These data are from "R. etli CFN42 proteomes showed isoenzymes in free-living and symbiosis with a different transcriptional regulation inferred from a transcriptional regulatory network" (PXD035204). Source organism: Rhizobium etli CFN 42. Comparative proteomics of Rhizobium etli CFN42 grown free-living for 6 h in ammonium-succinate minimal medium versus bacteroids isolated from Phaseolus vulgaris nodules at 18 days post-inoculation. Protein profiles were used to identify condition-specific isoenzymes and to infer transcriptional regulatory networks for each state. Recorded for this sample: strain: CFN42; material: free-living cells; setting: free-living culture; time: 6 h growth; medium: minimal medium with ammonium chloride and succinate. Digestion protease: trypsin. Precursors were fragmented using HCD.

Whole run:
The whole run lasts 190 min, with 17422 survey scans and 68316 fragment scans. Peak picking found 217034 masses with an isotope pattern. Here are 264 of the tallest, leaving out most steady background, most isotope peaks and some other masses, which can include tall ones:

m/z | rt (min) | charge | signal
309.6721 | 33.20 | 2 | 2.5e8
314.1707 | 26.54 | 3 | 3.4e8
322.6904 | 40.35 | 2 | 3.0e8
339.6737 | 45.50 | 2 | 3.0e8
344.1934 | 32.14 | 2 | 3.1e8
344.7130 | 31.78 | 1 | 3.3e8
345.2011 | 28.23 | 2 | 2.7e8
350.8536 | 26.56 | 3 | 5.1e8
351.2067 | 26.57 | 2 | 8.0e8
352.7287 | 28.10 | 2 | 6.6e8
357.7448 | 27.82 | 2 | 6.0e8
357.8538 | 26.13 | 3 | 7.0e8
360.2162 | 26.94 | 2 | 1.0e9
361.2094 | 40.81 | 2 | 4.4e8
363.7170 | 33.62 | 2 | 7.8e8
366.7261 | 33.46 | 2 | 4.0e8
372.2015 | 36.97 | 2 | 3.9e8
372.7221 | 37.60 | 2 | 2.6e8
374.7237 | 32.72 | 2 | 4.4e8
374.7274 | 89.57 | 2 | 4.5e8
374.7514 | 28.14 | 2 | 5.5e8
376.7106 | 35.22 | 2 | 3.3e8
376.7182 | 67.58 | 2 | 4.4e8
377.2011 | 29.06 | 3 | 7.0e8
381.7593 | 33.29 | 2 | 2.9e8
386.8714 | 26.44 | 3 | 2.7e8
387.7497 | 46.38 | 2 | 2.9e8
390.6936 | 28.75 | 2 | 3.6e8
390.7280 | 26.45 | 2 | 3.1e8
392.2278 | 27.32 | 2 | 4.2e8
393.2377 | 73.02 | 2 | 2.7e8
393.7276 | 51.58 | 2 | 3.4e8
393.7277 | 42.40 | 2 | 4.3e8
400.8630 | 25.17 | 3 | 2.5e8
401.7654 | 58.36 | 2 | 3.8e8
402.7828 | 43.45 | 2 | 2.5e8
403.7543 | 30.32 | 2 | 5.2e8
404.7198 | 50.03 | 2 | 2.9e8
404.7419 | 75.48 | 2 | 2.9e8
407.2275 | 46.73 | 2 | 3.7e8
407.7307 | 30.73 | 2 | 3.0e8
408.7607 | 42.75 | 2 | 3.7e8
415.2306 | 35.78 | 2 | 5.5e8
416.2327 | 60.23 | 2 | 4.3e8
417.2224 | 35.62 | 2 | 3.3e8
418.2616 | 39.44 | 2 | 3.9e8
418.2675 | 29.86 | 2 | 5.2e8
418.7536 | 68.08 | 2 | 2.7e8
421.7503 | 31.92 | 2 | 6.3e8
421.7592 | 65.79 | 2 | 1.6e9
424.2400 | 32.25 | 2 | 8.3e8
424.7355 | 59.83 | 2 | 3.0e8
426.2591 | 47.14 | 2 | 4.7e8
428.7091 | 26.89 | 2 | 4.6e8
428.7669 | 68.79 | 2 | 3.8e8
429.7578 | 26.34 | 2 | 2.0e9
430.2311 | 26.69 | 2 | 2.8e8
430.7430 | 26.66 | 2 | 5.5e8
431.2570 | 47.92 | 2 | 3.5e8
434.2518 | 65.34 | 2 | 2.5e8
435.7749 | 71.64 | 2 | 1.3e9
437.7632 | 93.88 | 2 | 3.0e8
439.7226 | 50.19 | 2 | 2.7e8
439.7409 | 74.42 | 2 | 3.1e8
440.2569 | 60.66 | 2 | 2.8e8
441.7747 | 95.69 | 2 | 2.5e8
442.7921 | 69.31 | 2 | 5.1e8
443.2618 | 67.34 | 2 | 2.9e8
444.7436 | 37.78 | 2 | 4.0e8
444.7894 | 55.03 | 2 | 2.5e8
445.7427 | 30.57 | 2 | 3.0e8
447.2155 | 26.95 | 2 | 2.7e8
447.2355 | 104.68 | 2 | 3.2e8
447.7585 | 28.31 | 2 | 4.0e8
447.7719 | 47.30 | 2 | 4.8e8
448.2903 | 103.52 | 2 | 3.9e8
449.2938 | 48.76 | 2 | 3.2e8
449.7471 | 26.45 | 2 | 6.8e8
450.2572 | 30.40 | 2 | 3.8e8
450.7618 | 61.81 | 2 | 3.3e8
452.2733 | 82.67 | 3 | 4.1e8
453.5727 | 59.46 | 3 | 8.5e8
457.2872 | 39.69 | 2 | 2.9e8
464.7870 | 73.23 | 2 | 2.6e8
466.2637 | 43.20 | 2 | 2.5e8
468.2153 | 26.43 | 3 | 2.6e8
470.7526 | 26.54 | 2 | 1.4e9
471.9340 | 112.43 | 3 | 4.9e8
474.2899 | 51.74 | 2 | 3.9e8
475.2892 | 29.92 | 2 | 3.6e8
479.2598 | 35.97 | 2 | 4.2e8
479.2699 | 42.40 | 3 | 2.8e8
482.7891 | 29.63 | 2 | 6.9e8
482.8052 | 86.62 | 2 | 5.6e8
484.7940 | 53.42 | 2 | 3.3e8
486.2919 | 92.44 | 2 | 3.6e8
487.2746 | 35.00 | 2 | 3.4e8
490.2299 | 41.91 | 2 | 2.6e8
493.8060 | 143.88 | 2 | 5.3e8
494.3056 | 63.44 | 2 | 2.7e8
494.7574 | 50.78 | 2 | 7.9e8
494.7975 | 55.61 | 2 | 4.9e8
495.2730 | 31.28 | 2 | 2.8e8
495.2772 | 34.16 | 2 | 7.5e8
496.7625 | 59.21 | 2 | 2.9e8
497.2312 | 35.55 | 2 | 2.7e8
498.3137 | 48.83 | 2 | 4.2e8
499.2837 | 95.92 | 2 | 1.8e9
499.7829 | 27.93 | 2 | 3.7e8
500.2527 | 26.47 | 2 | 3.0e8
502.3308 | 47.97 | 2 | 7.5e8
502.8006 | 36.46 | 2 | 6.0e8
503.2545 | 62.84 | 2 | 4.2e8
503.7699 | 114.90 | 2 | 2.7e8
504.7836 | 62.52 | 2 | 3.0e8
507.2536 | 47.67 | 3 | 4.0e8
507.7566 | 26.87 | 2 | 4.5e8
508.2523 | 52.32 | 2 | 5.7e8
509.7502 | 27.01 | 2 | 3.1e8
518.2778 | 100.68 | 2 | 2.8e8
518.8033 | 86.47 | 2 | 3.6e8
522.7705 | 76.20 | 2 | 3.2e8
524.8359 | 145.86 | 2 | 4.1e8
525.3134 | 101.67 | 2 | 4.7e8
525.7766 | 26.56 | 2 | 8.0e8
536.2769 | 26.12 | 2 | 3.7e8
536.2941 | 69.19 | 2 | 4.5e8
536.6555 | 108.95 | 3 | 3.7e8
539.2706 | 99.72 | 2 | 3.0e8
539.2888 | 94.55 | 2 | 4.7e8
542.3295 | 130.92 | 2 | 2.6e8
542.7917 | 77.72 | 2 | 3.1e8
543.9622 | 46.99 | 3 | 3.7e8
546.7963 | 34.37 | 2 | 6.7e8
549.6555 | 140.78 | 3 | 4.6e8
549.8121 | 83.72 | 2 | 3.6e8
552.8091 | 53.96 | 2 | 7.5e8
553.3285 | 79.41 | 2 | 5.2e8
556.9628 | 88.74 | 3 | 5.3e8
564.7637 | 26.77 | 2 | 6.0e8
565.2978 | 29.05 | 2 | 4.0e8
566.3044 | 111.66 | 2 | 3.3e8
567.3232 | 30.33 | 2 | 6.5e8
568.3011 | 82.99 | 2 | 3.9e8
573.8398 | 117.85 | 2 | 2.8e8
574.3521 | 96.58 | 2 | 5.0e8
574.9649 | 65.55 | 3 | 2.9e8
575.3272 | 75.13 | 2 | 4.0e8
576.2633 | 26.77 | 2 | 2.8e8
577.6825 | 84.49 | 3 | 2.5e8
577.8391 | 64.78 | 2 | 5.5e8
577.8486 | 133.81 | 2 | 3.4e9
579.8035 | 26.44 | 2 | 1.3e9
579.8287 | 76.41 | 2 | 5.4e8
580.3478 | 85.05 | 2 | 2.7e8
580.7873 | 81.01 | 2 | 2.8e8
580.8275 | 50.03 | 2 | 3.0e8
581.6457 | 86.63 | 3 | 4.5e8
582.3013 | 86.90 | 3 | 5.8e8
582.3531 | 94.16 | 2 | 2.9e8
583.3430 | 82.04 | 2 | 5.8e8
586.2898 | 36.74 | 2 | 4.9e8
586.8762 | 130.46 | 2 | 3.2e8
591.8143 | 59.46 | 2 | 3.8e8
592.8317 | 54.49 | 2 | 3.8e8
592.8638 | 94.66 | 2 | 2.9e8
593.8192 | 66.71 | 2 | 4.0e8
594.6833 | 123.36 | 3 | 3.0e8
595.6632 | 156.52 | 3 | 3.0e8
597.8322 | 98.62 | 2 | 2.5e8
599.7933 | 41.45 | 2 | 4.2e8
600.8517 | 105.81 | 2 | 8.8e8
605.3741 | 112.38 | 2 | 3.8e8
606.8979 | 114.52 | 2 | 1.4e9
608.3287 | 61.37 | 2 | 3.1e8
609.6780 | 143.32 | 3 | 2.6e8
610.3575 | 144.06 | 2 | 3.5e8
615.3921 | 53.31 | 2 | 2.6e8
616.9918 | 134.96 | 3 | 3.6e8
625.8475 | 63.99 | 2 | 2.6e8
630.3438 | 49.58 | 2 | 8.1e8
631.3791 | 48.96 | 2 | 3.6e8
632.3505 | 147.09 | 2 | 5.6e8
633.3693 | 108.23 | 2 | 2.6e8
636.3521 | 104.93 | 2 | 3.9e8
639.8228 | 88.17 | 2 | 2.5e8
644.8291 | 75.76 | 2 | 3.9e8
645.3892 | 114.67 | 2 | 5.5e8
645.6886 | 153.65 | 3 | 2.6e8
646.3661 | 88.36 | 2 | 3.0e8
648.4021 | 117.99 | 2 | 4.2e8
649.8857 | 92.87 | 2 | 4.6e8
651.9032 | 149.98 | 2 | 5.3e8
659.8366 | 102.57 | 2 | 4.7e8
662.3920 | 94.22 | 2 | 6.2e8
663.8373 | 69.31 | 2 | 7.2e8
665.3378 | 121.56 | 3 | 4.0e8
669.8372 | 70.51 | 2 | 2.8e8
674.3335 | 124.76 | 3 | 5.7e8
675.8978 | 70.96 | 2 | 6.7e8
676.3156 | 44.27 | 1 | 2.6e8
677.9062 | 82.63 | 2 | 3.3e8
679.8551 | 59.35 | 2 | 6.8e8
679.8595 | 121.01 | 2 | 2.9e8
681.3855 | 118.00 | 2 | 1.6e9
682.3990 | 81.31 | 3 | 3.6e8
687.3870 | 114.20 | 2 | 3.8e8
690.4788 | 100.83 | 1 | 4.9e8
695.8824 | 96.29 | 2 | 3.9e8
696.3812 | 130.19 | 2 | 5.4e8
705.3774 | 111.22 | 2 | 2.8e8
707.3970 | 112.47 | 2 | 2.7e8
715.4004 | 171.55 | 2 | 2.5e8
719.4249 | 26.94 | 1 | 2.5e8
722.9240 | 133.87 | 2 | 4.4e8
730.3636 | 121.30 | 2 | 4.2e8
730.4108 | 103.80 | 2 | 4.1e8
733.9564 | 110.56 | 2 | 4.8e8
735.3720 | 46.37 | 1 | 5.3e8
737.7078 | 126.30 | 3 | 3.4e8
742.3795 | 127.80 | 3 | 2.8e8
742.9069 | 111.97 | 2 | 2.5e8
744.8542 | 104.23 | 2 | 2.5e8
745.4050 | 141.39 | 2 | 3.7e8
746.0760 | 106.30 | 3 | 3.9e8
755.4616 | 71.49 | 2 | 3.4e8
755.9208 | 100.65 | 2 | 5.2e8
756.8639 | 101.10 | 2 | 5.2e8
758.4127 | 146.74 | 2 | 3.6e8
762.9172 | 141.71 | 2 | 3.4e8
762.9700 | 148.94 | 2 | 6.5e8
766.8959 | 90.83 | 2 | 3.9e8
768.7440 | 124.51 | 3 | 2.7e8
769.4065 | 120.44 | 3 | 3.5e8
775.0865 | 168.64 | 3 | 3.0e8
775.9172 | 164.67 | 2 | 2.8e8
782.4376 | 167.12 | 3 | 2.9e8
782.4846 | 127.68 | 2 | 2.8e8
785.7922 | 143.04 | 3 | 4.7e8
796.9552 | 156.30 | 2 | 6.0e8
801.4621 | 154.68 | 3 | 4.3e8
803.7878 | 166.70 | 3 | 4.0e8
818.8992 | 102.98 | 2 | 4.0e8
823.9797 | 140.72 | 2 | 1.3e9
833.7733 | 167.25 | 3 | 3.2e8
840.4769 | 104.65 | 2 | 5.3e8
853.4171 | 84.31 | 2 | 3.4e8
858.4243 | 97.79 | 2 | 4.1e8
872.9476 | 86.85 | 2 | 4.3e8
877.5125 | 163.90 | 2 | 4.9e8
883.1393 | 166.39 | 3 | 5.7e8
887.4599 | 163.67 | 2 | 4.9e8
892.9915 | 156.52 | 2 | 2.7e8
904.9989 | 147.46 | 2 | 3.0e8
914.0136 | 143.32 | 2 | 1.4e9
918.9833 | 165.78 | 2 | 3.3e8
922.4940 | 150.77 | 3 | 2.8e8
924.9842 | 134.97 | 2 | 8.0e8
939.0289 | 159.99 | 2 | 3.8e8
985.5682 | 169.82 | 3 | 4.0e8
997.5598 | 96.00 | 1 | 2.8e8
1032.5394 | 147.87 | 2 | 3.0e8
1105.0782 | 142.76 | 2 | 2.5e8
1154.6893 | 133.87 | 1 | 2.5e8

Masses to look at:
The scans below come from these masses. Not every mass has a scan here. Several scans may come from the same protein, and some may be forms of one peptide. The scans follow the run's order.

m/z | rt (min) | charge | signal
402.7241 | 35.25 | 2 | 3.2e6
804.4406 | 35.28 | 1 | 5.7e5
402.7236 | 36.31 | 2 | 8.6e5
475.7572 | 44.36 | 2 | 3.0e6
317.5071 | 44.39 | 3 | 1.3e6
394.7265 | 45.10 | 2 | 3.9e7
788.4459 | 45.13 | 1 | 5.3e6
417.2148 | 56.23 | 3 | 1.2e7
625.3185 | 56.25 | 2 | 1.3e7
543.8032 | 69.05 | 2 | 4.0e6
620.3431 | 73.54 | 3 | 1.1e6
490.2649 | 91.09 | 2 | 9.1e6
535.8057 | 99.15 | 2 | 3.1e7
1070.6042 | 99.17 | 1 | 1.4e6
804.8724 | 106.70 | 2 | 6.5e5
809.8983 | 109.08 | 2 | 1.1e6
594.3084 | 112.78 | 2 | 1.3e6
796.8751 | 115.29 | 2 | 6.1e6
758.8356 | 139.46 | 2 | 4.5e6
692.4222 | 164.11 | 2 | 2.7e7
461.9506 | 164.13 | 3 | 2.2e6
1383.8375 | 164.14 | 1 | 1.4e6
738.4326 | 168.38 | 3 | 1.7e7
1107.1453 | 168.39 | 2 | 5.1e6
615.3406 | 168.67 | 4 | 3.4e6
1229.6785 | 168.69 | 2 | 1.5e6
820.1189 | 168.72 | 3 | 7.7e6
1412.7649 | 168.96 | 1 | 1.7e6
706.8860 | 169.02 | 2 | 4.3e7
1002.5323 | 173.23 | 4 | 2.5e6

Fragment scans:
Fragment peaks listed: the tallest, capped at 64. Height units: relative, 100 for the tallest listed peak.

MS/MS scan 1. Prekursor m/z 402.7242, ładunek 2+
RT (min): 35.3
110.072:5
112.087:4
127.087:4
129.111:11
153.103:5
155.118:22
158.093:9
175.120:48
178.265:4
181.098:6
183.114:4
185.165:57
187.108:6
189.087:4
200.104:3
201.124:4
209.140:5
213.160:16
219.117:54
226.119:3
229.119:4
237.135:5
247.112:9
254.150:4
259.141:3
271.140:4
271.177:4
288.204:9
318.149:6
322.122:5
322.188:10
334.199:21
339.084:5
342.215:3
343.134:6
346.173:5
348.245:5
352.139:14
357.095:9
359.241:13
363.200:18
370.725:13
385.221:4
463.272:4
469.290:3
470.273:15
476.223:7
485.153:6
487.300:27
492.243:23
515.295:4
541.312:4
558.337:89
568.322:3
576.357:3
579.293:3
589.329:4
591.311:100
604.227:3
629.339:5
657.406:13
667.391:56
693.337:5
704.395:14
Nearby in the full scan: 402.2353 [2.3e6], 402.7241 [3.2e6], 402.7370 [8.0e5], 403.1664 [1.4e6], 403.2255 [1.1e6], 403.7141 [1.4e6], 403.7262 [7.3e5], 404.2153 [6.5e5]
Potential peptides:
1. M[Oxidation]VAQALR [confident]
Annotation:
558.337 → y5
219.117 → a2
175.120 → y1
487.300 → y4
470.273 → y4-NH3
657.406 → y6
359.241 → y3
370.725 → precursor-CH4SO^2
288.204 → y2
247.112 → b2
158.093 → y1-NH3
318.149 → b3
254.150 → b3-CH4SO
183.114 → b2-CH4SO
541.312 → y5-NH3
271.177 → y2-NH3
112.087 → immonium R-NH3
271.140 → int AQA
342.215 → y3-NH3
469.290 → y4-H2O

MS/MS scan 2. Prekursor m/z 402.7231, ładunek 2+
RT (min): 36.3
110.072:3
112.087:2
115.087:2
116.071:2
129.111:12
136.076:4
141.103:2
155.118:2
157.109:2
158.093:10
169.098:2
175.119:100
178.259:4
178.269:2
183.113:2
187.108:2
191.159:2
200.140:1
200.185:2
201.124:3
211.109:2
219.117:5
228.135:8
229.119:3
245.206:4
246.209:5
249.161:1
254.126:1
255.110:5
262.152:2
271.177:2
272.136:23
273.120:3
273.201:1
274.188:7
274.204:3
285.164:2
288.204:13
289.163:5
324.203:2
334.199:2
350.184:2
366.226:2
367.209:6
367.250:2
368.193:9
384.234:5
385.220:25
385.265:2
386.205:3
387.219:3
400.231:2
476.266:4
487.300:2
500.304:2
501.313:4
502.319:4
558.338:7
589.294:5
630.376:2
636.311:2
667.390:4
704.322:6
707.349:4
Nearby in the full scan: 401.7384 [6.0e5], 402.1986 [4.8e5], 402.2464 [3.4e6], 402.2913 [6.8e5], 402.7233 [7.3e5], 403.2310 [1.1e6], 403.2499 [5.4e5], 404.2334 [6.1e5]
The same precursor as scan 1. Shared peaks include that scan's y1, y2, y4 and y5.
Potential peptides:
1. M[Oxidation]VAQALR [probable]
Annotation:
175.119 → y1
288.204 → y2
158.093 → y1-NH3
558.338 → y5
219.117 → a2
487.300 → y4
112.087 → immonium R-NH3
271.177 → y2-NH3
157.109 → y1-H2O
183.113 → b2-CH4SO

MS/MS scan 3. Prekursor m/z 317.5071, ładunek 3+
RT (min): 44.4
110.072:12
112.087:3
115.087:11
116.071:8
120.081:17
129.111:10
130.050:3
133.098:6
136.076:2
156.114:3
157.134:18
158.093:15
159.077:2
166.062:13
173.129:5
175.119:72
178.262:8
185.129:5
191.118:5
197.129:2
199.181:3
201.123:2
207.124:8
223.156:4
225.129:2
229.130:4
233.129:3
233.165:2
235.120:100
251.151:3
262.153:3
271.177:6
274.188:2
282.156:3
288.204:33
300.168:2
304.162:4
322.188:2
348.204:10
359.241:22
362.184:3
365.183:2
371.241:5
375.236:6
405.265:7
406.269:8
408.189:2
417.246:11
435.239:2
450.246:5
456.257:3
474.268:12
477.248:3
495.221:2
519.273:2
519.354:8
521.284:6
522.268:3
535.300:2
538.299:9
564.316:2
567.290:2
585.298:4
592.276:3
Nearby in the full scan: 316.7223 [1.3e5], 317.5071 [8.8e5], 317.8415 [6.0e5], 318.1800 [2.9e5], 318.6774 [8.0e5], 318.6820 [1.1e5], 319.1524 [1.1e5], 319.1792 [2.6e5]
Potential peptides:
1. PHIEDAIR [confident]
Annotation:
235.120 → b2
175.119 → y1
288.204 → y2
359.241 → y3
157.134 → int AI-CO
158.093 → y1-NH3
474.268 → y4
110.072 → immonium H
348.204 → b3
207.124 → a2
271.177 → y2-NH3
185.129 → int AI
585.298 → y5-H2O
223.156 → int HI-CO
251.151 → int HI
456.257 → y4-H2O
477.248 → b4
112.087 → immonium R-NH3
592.276 → b5
495.221 → int HIED

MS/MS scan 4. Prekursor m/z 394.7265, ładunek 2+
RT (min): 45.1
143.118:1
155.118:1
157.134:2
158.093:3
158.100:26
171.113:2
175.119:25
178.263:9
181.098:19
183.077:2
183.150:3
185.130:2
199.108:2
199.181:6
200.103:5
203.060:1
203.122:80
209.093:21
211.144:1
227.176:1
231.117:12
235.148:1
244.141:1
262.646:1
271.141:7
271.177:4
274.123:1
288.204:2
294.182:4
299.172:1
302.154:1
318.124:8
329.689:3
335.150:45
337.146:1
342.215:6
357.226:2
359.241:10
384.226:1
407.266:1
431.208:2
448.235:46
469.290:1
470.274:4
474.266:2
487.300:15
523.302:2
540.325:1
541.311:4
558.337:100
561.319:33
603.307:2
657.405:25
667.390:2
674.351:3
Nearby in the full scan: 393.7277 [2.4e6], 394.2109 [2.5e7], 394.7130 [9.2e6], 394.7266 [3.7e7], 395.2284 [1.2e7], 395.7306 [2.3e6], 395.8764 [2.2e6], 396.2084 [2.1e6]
Against scan 2, this peptide measures about 15.99 Da lighter. Shared peaks include that scan's y1, y2, y4 and y5.
Potential peptides:
1. MVAQALR [confident]
Annotation:
558.337 → y5
203.122 → a2
657.405 → y6
175.119 → y1
487.300 → y4
231.117 → b2
359.241 → y3
271.141 → int AQA
342.215 → y3-NH3
200.103 → int AQ
470.274 → y4-NH3
541.311 → y5-NH3
271.177 → y2-NH3
158.093 → y1-NH3
288.204 → y2
157.134 → int AL-CO
185.130 → int AL
171.113 → int VA
302.154 → b3
469.290 → y4-H2O
143.118 → int VA-CO
384.226 → int AQAL
299.172 → int VAQ

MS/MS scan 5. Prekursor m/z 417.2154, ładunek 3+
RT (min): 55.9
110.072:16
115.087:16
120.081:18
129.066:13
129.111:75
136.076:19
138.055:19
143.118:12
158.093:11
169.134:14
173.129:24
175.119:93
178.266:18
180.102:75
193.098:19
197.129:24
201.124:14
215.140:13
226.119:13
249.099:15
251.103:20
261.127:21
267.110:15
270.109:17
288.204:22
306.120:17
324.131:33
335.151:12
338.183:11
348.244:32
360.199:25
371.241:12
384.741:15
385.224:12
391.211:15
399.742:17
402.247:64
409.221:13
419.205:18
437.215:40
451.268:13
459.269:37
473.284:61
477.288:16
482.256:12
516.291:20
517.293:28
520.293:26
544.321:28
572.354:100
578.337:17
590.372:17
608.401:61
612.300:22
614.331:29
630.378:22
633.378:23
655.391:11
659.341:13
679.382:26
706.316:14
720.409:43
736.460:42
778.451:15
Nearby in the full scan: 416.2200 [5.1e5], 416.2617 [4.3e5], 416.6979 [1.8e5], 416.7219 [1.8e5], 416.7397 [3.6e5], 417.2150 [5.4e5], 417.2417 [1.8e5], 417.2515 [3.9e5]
Potential peptides:
1. EHGLPGDAANLR [confident]
Annotation:
175.119 → y1
402.247 → y3
473.284 → y4
437.215 → b4
324.131 → b3
544.321 → y5
288.204 → y2
419.205 → b4-H2O
270.109 → int PGD
306.120 → b3-H2O
110.072 → immonium H
249.099 → b2-H2O
267.110 → b2
706.316 → b7
409.221 → a4
385.224 → y3-NH3
158.093 → y1-NH3

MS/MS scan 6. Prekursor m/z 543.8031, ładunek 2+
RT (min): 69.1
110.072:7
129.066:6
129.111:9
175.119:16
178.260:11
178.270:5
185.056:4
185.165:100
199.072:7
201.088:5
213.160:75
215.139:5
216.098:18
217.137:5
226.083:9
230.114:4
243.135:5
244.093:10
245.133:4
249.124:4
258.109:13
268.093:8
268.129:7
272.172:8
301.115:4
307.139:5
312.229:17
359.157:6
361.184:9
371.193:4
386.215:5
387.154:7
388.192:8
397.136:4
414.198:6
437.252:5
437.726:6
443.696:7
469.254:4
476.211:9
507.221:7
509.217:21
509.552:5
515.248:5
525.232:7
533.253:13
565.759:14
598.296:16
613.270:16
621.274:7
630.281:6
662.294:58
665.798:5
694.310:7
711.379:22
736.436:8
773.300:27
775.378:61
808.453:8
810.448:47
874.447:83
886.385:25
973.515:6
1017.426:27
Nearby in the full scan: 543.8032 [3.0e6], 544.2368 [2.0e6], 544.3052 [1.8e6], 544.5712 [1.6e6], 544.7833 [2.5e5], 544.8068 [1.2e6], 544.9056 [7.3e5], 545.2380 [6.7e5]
Potential peptides:
1. LVVIEM[Oxidation]NPR [confident]
Annotation:
185.165 → a2
874.447 → y7
213.160 → b2
775.378 → y6
662.294 → y5
810.448 → y7-CH4SO
711.379 → y6-CH4SO
312.229 → b3
598.296 → y5-CH4SO
175.119 → y1
533.253 → y4
272.172 → y2
388.192 → y6^2
437.726 → y7^2
973.515 → y8
386.215 → y3
215.139 → int IE-CO
243.135 → int IE
469.254 → y4-CH4SO
Probably mixed in: NEGAEIMLC[Carbamidomethyl]HDADR [z=3] - b2 244.093, b3 301.115, y3 361.184, y4 476.211, y5 613.270, y6 773.300, y7 886.385, y8 1017.426

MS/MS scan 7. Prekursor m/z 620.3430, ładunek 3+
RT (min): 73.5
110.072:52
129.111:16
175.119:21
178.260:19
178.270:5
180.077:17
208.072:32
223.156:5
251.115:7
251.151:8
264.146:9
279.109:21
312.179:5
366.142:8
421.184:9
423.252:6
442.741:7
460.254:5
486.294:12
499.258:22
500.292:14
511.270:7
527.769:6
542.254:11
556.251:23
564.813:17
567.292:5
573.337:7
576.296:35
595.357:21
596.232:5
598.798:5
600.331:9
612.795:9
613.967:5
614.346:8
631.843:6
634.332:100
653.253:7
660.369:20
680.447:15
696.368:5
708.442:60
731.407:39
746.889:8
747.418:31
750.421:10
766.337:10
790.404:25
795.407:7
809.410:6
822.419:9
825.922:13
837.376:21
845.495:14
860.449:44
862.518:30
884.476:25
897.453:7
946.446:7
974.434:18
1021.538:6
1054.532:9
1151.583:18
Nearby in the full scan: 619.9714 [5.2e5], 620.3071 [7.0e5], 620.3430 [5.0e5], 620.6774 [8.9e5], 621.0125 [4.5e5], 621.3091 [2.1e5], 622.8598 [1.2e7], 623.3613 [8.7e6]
Potential peptides:
1. VREPIIPGHEASGIVER [confident]
Annotation:
708.442 → b6
110.072 → immonium H
860.449 → y8
731.407 → y7
576.296 → y11^2
862.518 → b8
499.258 → y9^2
175.119 → y1
595.357 → b5
660.369 → y6
1151.583 → y11
564.813 → b10^2
680.447 → a6
845.495 → b8-NH3
500.292 → b9^2
421.184 → int PGHE
600.331 → b11^2
1054.532 → y10
614.346 → precursor-H2O^3
573.337 → y5
527.769 → y10^2
423.252 → b8-NH3^2
567.292 → y11-H2O^2

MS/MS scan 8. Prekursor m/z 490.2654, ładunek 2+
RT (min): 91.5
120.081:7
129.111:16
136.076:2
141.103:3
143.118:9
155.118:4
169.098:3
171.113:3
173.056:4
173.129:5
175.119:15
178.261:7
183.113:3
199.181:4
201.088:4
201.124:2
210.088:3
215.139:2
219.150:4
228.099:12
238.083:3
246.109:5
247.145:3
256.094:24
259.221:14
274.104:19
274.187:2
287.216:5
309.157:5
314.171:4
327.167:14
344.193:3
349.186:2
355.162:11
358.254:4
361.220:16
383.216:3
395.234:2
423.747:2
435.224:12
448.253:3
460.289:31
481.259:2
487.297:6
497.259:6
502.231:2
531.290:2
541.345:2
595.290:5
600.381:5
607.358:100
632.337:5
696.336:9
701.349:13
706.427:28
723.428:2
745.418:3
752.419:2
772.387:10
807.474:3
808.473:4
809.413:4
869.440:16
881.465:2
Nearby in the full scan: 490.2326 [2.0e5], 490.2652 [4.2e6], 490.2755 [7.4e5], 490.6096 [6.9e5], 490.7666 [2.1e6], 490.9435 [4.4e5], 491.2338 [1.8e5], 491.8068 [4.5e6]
Potential peptides:
1. DGTVFVSVR [confident]
Annotation:
607.358 → y5
460.289 → y4
706.427 → y6
256.094 → b3-H2O
274.104 → b3
361.220 → y3
175.119 → y1
355.162 → b4-H2O
120.081 → immonium F
246.109 → a3
173.129 → int TV-CO
219.150 → int VF-CO
173.056 → b2
183.113 → int TV-H2O
807.474 → y7
247.145 → int VF
344.193 → y3-NH3
201.124 → int TV
502.231 → b5-H2O
395.234 → y7-H2O^2
481.259 → precursor-H2O^2
274.187 → y2
423.747 → y8-H2O^2

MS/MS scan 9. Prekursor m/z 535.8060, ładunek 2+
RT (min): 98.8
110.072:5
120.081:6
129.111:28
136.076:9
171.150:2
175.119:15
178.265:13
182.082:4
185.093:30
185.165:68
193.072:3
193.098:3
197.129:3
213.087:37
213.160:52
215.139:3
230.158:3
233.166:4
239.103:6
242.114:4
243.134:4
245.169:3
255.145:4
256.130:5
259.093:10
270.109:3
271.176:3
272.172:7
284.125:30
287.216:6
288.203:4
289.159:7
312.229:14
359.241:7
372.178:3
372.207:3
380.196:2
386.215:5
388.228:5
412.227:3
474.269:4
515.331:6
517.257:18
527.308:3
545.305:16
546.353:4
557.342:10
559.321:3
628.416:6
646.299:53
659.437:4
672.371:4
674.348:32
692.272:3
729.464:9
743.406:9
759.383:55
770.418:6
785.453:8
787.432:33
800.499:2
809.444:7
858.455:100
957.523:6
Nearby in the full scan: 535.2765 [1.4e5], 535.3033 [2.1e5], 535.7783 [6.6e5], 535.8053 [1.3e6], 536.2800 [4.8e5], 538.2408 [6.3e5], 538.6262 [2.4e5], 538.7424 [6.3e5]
Compared with scan 6, this peptide measures about 15.99 Da lighter. Recurring here: scan 6's b2, b3, y1, y2 and y3. Moved by the same mass, divided by the ion's charge: scan 6's y4 to 517.257, y5 to 646.299, y6 to 759.383, y6^2 to 380.196, y7 to 858.455.
Potential peptides:
1. LVVIEMNPR [confident]
Annotation:
858.455 → y7
185.165 → a2
759.383 → y6
646.299 → y5
213.160 → b2
517.257 → y4
175.119 → y1
312.229 → b3
272.172 → y2
957.523 → y8
386.215 → y3
255.145 → y2-NH3
243.134 → int IE
215.139 → int IE-CO
380.196 → y6^2

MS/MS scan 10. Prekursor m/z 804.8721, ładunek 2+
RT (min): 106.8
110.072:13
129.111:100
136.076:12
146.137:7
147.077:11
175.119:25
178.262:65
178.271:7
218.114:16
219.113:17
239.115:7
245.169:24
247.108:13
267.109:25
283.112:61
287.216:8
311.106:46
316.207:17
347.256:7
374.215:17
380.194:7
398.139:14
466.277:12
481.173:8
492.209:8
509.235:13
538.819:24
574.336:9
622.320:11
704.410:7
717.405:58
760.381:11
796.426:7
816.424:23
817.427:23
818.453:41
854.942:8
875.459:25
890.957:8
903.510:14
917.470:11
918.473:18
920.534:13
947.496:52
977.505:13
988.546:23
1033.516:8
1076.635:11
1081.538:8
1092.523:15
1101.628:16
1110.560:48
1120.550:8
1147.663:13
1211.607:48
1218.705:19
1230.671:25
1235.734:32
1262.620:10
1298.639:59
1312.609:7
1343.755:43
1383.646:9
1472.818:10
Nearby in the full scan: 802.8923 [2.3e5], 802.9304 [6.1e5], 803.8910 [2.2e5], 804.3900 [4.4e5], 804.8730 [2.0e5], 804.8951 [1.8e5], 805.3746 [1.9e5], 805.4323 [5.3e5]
Potential peptides:
1. M[Oxidation]YSTYETPFVGAAR [confident]
Annotation:
283.112 → a2
1298.639 → y12
717.405 → y7
947.496 → y9
1110.560 → y10
1211.607 → y11
311.106 → b2
818.453 → y8
175.119 → y1
374.215 → y4
398.139 → b3
247.108 → b2-CH4SO
136.076 → immonium Y
481.173 → b4-H2O

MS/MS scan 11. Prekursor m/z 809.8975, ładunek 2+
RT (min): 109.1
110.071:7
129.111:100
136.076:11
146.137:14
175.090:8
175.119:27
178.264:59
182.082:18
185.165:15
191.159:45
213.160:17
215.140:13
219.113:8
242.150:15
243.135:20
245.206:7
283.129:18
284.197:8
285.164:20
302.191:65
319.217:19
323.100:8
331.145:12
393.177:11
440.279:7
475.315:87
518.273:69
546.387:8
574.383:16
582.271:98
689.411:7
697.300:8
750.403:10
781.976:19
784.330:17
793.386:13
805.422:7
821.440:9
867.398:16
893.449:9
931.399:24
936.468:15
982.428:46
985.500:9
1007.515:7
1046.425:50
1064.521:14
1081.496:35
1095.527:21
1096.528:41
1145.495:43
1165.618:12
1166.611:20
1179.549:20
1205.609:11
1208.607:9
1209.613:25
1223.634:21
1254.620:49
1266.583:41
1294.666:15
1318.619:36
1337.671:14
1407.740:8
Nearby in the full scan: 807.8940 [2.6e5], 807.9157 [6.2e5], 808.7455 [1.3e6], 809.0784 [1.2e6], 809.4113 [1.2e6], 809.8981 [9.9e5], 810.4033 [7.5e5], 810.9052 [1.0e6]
Potential peptides:
1. AMQILHSEGQLQTY [possible]
Annotation:
1095.527 → b10
182.082 → y1
283.129 → y2
331.145 → b3
393.177 → y3-H2O
136.076 → immonium Y
1208.607 → b11
175.090 → a2
110.071 → immonium H

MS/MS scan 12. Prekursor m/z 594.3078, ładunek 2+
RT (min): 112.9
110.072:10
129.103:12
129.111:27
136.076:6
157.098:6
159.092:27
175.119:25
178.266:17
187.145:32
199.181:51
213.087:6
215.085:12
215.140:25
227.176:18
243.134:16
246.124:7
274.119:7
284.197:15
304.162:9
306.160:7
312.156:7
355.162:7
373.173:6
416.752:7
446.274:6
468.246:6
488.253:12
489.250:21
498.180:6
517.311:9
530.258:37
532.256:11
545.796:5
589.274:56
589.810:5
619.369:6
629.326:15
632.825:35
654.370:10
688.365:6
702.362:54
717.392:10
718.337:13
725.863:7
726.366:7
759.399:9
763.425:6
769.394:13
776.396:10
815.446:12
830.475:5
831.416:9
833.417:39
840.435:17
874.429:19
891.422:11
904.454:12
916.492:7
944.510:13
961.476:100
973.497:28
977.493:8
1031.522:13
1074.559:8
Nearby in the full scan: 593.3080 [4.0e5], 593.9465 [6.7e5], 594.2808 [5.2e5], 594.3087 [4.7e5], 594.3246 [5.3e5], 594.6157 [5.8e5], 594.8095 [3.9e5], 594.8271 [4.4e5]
Potential peptides:
1. GVDTLLGPEMR [confident]
Annotation:
589.274 → y5
702.362 → y6
175.119 → y1
284.197 → int LLG
1031.522 → y9
129.103 → a2
815.446 → y7
532.256 → y4
355.162 → b4-H2O
916.492 → y8
306.160 → y2
373.173 → b4
157.098 → b2
468.246 → b5-H2O

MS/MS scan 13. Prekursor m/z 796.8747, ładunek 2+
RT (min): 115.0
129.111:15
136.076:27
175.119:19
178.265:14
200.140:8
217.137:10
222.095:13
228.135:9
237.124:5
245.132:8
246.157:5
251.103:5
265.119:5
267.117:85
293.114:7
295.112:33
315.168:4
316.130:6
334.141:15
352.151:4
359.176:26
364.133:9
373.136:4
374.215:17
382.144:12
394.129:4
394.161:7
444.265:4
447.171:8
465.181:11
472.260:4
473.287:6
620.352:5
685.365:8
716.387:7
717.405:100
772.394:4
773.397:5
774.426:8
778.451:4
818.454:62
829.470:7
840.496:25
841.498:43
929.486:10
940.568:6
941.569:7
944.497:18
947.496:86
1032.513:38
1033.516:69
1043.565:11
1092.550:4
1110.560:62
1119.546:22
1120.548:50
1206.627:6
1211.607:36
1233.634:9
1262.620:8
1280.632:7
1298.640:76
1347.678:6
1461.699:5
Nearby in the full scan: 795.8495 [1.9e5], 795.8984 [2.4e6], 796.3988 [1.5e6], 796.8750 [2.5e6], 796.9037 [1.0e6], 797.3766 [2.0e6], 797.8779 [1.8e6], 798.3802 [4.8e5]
Compared with scan 10, this peptide measures about 15.99 Da lighter. Shared peaks include scan 10's y1, y4, y7, y8, y9, y10, y11 and y12. Moved by the same mass: scan 10's b2 to 295.112, b3 to 382.144.
Potential peptides:
1. MYSTYETPFVGAAR [confident]
Annotation:
717.405 → y7
947.496 → y9
267.117 → a2
1298.640 → y12
818.454 → y8
1110.560 → y10
1211.607 → y11
295.112 → b2
136.076 → immonium Y
175.119 → y1
374.215 → y4
334.141 → int YST-H2O
382.144 → b3
465.181 → b4-H2O
929.486 → y9-H2O
228.135 → int VGA
364.133 → b3-H2O
1280.632 → y12-H2O
394.161 → int TYE
293.114 → int YE
473.287 → y5
265.119 → int TY
237.124 → int TY-CO
251.103 → int YS
620.352 → y6
1461.699 → y13
246.157 → y2
1092.550 → y10-H2O
352.151 → int YST
472.260 → int PFVGA

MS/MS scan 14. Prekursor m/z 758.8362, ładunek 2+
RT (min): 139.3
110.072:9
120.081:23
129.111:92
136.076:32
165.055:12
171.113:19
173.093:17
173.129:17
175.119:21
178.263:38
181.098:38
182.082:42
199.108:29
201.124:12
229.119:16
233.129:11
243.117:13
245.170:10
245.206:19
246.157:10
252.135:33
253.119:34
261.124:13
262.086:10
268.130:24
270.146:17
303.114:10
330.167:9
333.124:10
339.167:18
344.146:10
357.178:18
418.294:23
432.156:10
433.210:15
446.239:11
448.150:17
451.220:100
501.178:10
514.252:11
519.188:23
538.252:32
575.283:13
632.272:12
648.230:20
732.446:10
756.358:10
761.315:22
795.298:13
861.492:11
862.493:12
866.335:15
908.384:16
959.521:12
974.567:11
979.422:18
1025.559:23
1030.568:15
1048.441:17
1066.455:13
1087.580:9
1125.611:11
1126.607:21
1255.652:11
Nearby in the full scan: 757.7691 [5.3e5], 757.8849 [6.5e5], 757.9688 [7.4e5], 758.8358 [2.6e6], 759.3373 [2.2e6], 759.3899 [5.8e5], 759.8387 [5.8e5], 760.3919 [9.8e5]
Potential peptides:
1. IDTC[Carbamidomethyl]AAEFASPTAY [confident]
Annotation:
451.220 → y4
182.082 → y1
253.119 → y2
252.135 → int PTA-H2O
538.252 → y5
136.076 → immonium Y
120.081 → immonium F
761.315 → b7
357.178 → int ASPT
979.422 → b9
448.150 → int DTC[Carbamidomethyl]A
1048.441 → b10-H2O
270.146 → int PTA
229.119 → b2
908.384 → b8
433.210 → y4-H2O
1066.455 → b10
201.124 → a2
632.272 → b6
333.124 → int TC[Carbamidomethyl]A
756.358 → y7
303.114 → int C[Carbamidomethyl]AA
432.156 → int C[Carbamidomethyl]AAE
330.167 → b3

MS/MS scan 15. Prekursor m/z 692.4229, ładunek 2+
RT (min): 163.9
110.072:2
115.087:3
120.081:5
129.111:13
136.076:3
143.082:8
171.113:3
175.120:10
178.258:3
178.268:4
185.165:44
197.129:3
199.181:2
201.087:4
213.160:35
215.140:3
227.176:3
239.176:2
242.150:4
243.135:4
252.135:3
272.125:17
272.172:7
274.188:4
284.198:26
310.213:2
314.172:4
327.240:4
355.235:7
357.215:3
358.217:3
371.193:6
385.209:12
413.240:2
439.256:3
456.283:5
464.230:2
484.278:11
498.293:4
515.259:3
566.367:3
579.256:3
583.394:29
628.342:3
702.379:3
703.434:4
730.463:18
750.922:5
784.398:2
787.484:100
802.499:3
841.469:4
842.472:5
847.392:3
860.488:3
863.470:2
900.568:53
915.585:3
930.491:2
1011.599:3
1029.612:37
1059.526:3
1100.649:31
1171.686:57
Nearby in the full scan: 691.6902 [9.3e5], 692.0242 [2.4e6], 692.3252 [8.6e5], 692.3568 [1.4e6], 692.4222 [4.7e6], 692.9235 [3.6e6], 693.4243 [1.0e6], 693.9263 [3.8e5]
Potential peptides:
1. LVAAEIGFPLVVR [confident]
Annotation:
787.484 → y7
1171.686 → y11
900.568 → y8
185.165 → a2
1029.612 → y9
213.160 → b2
1100.649 → y10
583.394 → y5
284.198 → b3
730.463 → y6
272.125 → int AAE
385.209 → int AAEI
484.278 → b5
175.120 → y1
143.082 → int AA
355.235 → b4
371.193 → int VAAE
456.283 → a5
120.081 → immonium F
243.135 → int EI
314.172 → int AEI
274.188 → y2
242.150 → int VAA
201.087 → int AE
327.240 → a4
1011.599 → b10
215.140 → int EI-CO
115.087 → int AA-CO
566.367 → y5-NH3
171.113 → int VA
310.213 → int PLV

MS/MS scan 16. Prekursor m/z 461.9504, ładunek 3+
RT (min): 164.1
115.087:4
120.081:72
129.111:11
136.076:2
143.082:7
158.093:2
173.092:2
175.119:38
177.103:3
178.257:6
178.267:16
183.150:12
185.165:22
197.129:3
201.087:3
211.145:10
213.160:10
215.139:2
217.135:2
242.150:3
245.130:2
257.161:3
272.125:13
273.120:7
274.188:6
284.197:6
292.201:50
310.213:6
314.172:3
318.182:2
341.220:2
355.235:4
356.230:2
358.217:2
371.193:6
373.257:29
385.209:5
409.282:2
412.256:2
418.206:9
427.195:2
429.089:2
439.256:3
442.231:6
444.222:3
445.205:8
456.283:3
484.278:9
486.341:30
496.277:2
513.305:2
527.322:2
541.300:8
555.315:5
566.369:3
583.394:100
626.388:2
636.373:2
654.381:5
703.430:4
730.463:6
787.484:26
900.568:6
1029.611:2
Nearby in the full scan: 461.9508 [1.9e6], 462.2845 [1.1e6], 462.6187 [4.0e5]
Same neutral mass as scan 15, at another charge and at about the same time. Recurring here: that scan's b5, y1, y2, y5, y6, y7, y8 and y9.
Potential peptides:
1. LVAAEIGFPLVVR [confident]
Annotation:
583.394 → y5
120.081 → immonium F
292.201 → y5^2
175.119 → y1
486.341 → y4
373.257 → y3
787.484 → y7
185.165 → a2
272.125 → int AAE
183.150 → int PL-CO
211.145 → int PL
213.160 → b2
484.278 → b5
143.082 → int AA
900.568 → y8
274.188 → y2
730.463 → y6
284.197 → b3
310.213 → int PLV
371.193 → int VAAE
654.381 → b7
385.209 → int AAEI
355.235 → b4
115.087 → int AA-CO
201.087 → int AE
566.369 → y5-NH3
257.161 → y2-NH3
314.172 → int AEI
456.283 → a5
242.150 → int VAA
1029.611 → y9
245.130 → int FP
409.282 → int PLVV
158.093 → y1-NH3
217.135 → int FP-CO
626.388 → a7
318.182 → int IGF
356.230 → y3-NH3
636.373 → b7-H2O
173.092 → int AE-CO

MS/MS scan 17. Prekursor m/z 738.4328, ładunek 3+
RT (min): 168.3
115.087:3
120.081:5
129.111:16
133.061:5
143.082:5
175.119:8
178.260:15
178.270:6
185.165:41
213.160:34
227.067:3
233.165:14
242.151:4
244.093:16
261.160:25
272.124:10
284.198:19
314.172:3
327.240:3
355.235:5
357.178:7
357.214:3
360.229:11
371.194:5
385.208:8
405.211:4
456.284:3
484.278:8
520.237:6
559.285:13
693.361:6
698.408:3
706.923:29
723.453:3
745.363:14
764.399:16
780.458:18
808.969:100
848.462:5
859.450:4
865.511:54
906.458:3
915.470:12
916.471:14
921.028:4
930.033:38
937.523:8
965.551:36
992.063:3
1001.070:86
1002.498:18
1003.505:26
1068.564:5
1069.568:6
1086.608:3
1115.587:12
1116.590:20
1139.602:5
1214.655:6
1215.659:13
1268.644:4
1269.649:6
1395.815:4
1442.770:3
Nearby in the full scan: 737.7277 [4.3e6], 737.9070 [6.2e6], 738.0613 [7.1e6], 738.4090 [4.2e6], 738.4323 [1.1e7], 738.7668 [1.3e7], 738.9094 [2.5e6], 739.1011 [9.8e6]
Against scan 15, the neutral mass is about 829.45 Da heavier. Recurring here: scan 15's b2, b3, b4, b5 and y1.
Potential peptides:
1. LVAAEIGFPLVVRPSYVLGGR [probable]
Annotation:
808.969 → y15^2
1001.070 → y19^2
865.511 → y16^2
185.165 → a2
930.033 → y17^2
965.551 → y18^2
213.160 → b2
706.923 → y13^2
284.198 → b3
780.458 → y14^2
272.124 → int AAE
175.119 → y1
385.208 → int AAEI
484.278 → b5
120.081 → immonium F
143.082 → int AA
355.235 → b4
848.462 → y8
371.194 → int VAAE
921.028 → y17-H2O^2
1395.815 → y13-NH3
242.151 → int VAA
1086.608 → y10-NH3
456.284 → a5
698.408 → y13-NH3^2
992.063 → y19-H2O^2
327.240 → a4
115.087 → int AA-CO
314.172 → int AEI

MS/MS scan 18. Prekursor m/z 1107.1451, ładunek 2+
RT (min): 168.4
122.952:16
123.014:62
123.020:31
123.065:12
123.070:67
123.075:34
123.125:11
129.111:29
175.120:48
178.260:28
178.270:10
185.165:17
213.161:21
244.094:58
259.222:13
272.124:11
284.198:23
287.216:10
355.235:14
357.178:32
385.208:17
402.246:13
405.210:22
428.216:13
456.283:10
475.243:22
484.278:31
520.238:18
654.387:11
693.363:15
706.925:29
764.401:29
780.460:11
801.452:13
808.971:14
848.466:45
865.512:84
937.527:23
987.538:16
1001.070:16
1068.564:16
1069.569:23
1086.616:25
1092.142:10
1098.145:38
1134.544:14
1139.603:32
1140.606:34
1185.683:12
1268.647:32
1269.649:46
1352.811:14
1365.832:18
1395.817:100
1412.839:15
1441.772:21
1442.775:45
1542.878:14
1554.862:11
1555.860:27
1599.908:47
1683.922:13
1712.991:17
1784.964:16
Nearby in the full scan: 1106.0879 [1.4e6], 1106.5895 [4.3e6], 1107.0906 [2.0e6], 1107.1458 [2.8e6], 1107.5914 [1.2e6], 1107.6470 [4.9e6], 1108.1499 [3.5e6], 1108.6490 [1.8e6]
Same neutral mass as scan 17, in a different charge state and at about the same time. Shared peaks include scan 17's b5, y1, y8, y13^2, y14^2, y15^2, y16^2 and y19^2.
Potential peptides:
1. LVAAEIGFPLVVRPSYVLGGR [confident]
Annotation:
1395.817 → y13-NH3
865.512 → y16^2
175.120 → y1
1599.908 → y15-NH3
848.466 → y8
1098.145 → precursor-H2O^2
484.278 → b5
706.925 → y13^2
1086.616 → y10-NH3
284.198 → b3
213.161 → b2
1365.832 → b13
185.165 → a2
1712.991 → b16
385.208 → int AAEI
987.538 → y9-NH3
1001.070 → y19^2
1412.839 → y13
355.235 → b4
1542.878 → y14-NH3
808.971 → y15^2
402.246 → y4
801.452 → b8
1185.683 → y11-NH3
654.387 → b7
780.460 → y14^2
272.124 → int AAE
456.283 → a5

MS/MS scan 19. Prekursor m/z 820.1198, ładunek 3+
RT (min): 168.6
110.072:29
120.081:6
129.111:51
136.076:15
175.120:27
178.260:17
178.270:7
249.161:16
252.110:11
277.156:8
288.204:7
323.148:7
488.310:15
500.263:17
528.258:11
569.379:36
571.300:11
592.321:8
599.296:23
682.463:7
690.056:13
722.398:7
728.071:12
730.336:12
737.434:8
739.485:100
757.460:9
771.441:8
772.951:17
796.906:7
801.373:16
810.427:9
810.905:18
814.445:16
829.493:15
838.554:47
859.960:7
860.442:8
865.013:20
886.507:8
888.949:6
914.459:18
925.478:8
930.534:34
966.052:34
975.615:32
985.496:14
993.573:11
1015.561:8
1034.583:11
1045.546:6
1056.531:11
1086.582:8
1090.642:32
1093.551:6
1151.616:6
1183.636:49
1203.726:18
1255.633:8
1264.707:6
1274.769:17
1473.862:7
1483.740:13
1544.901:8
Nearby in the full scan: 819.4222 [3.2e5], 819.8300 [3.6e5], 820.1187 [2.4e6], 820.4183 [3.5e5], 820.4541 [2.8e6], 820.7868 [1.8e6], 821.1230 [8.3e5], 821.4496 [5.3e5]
Potential peptides:
1. YLNHAMAIAAQALDHVGLPAIIR [confident]
Annotation:
739.485 → y7
838.554 → y8
569.379 → y5
930.534 → y18^2
966.052 → y19^2
975.615 → y9
1090.642 → y10
110.072 → immonium H
175.120 → y1
599.296 → b5
865.013 → y17^2
1203.726 → y11
914.459 → b8
810.905 → b15^2
500.263 → a4
1274.769 → y12
772.951 → y15^2
249.161 → a2
814.445 → precursor-NH3^3
801.373 → b7
136.076 → immonium Y
488.310 → y9^2
829.493 → y16^2
985.496 → b9
1483.740 → b14
690.056 → y20^3
730.336 → b6
728.071 → y21^3
252.110 → int NH
1056.531 → b10
571.300 → a5
1034.583 → y20^2
528.258 → b4
737.434 → y14^2
277.156 → b2
1255.633 → b12
860.442 → b16^2
1544.901 → y15
1473.862 → y14
323.148 → int NHA
288.204 → y2
682.463 → y6
888.949 → b17^2

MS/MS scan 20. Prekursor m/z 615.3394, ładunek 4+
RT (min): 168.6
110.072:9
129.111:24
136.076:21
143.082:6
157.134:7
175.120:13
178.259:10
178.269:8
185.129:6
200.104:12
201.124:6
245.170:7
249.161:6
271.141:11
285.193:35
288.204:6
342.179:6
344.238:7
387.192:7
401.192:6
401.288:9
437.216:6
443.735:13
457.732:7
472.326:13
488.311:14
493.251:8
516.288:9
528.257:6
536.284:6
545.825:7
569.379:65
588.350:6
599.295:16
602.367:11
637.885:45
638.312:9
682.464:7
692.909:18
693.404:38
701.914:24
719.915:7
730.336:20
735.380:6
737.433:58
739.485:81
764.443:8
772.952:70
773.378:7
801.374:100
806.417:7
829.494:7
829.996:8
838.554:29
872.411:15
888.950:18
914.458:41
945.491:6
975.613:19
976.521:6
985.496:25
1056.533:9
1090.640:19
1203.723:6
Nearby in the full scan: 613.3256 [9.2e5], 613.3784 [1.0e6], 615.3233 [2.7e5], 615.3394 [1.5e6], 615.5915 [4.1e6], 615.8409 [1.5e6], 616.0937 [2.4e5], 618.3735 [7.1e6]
Same neutral mass as scan 19, at another charge and at about the same time. Recurring here: scan 19's y8, y9, y9^2, y10, y11, y14^2, y15^2 and y16^2.
Potential peptides:
1. YLNHAMAIAAQALDHVGLPAIIR [confident]
Annotation:
801.374 → b7
739.485 → y7
772.952 → y15^2
569.379 → y5
737.433 → y14^2
637.885 → y12^2
914.458 → b8
693.404 → y13-NH3^2
285.193 → y5^2
838.554 → y8
985.496 → b9
701.914 → y13^2
136.076 → immonium Y
730.336 → b6
975.613 → y9
1090.640 → y10
692.909 → y13-H2O^2
888.950 → b17^2
599.295 → b5
488.311 → y9^2
175.120 → y1
472.326 → y4
200.104 → int AQ
271.141 → int AAQ
602.367 → y11^2
1056.533 → b10
401.288 → y3
110.072 → immonium H
764.443 → y15-NH3^2
829.996 → y16^2 isotope
493.251 → b9^2
682.464 → y6
545.825 → y10^2
157.134 → int AI-CO
773.378 → a7
829.494 → y16^2
457.732 → b8^2
1203.723 → y11
945.491 → b18^2
143.082 → int AA
185.129 → int AI
437.216 → int ALDH
401.192 → b7^2
249.161 → a2
528.257 → b4
288.204 → y2
342.179 → int AAQA

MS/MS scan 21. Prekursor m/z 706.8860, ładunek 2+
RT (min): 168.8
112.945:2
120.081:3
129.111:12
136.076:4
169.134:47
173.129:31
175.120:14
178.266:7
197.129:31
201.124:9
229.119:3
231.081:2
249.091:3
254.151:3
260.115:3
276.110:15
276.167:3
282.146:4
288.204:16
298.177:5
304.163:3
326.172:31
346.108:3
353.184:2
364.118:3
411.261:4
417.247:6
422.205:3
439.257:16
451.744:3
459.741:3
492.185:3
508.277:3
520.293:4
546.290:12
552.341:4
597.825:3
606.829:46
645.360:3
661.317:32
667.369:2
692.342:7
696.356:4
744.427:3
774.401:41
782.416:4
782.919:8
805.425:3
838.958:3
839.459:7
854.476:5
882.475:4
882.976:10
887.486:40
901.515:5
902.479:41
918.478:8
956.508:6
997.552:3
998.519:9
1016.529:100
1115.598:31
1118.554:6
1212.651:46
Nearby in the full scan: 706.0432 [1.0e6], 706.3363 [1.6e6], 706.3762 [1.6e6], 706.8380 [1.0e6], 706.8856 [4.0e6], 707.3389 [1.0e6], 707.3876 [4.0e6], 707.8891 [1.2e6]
Potential peptides:
1. SLPVELLDELER [confident]
Annotation:
1016.529 → y8
169.134 → int PV-CO
1212.651 → y10
606.829 → y10^2
774.401 → y6
887.486 → y7
661.317 → y5
1115.598 → y9
197.129 → int PV
326.172 → int PVE
173.129 → a2
439.257 → int LPVE
175.120 → y1
546.290 → y4
998.519 → y8-H2O
201.124 → b2
417.247 → y3
298.177 → b3
552.341 → int PVELL
304.163 → y2
597.825 → y10-H2O^2
508.277 → b5-H2O
229.119 → int VE
667.369 → int PVELLD

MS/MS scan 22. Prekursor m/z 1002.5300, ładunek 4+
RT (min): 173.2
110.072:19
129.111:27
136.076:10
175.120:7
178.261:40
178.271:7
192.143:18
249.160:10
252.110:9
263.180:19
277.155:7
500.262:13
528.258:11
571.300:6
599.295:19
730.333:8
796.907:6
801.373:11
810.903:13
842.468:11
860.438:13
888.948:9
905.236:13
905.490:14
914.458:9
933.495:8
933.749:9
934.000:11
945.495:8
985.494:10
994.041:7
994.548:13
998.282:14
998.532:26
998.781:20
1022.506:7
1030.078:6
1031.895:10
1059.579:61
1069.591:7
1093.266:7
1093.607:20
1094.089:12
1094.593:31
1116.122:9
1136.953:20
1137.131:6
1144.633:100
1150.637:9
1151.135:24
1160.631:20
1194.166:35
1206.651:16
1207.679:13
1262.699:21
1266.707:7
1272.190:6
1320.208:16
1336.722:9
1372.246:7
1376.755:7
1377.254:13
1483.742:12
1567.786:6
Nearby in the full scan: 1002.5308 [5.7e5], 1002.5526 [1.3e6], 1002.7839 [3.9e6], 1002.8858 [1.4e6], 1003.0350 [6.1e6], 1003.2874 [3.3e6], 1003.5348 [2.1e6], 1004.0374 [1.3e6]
Compared with scan 19, this peptide measures about 1548.75 Da heavier. Recurring here: that scan's b7, b8, b9, b14, b15^2, b16^2, b17^2 and y1. Shifted by that mass, divided by the ion's charge: that scan's y9^2 to 1262.699 (y25^2 here).
Potential peptides:
1. YLNHAMAIAAQALDHVGLPAIIRPSFTLGGTGGGIAYNR [probable]
Annotation:
1144.633 → y23^2
1059.579 → y21^2
1194.166 → y24^2
998.532 → precursor-NH3^4 isotope
1262.699 → y25^2
998.781 → precursor-NH3^4 2nd isotope
1136.953 → y34^3
1093.607 → y33^3 isotope
1160.631 → y35^3
110.072 → immonium H
599.295 → b5
1320.208 → y26^2
998.282 → precursor-NH3^4
860.438 → b16^2
1377.254 → b26-H2O^2
810.903 → b15^2
500.262 → a4
1483.742 → b14
934.000 → y37^4 2nd isotope
801.373 → b7
528.258 → b4
249.160 → a2
136.076 → immonium Y
1031.895 → y31^3
985.494 → b9
1116.122 → y22^2
933.749 → y37^4 isotope
888.948 → b17^2
914.458 → b8
252.110 → int NH
730.333 → b6
945.495 → b18^2
933.495 → y37^4
175.120 → y1
1376.755 → y27^2
277.155 → b2
1069.591 → y32^3
1022.506 → y11
1093.266 → y33^3
1567.786 → y16
571.300 → a5

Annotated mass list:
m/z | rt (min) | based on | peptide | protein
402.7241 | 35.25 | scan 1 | M[Oxidation]VAQALR | carB
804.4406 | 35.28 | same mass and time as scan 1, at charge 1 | M[Oxidation]VAQALR | carB
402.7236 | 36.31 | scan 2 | M[Oxidation]VAQALR | carB
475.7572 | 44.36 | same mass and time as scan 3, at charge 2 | PHIEDAIR | carB
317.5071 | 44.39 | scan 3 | PHIEDAIR | carB
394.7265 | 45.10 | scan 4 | MVAQALR | carB
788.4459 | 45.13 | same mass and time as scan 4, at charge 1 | MVAQALR | carB
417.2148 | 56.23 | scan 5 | EHGLPGDAANLR | carB
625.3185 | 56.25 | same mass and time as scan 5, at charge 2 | EHGLPGDAANLR | carB
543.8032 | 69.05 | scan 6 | LVVIEM[Oxidation]NPR | carB
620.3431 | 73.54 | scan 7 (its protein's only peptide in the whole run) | VREPIIPGHEASGIVER | Probable zinc-dependent alcohol dehydrogenase protein (Q2JZM2) (rests on one peptide)
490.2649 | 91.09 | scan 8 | DGTVFVSVR | carB
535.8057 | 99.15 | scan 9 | LVVIEMNPR | carB
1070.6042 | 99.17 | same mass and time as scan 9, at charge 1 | LVVIEMNPR | carB
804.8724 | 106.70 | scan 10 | M[Oxidation]YSTYETPFVGAAR | carB
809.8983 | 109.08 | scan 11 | AMQILHSEGQLQTY (uncertain) | carB, if the peptide is right
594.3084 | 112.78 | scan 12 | GVDTLLGPEMR | carB
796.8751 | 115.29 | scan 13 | MYSTYETPFVGAAR | carB
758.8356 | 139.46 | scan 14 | IDTC[Carbamidomethyl]AAEFASPTAY | carB
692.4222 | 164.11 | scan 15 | LVAAEIGFPLVVR | carB
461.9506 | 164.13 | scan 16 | LVAAEIGFPLVVR | carB
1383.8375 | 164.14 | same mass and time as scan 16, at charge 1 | LVAAEIGFPLVVR | carB
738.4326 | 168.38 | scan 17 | LVAAEIGFPLVVRPSYVLGGR | carB
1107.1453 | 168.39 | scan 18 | LVAAEIGFPLVVRPSYVLGGR | carB
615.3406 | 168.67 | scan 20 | YLNHAMAIAAQALDHVGLPAIIR | carB
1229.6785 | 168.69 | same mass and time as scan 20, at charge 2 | YLNHAMAIAAQALDHVGLPAIIR | carB
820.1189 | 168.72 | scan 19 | YLNHAMAIAAQALDHVGLPAIIR | carB
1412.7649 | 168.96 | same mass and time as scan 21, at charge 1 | SLPVELLDELER | carB
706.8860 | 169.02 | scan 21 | SLPVELLDELER | carB
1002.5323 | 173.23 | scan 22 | YLNHAMAIAAQALDHVGLPAIIRPSFTLGGTGGGIAYNR | carB

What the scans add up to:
- Scans 1, 2, 3, 4, 5, 6, 8, 9, 10, 12, 13, 14, 15, 16, 17, 18, 19, 20, 21 and 22: 13 peptides of Carbamoyl phosphate synthase large chain (carB, Q2K603). These scans cover residues 200-238, 348-356, 494-500, 534-545, 584-611, 767-787, 885-896, 992-1002, 1032-1040 and 1089-1096 of its 1162 residues. Scan 11 may belong here too.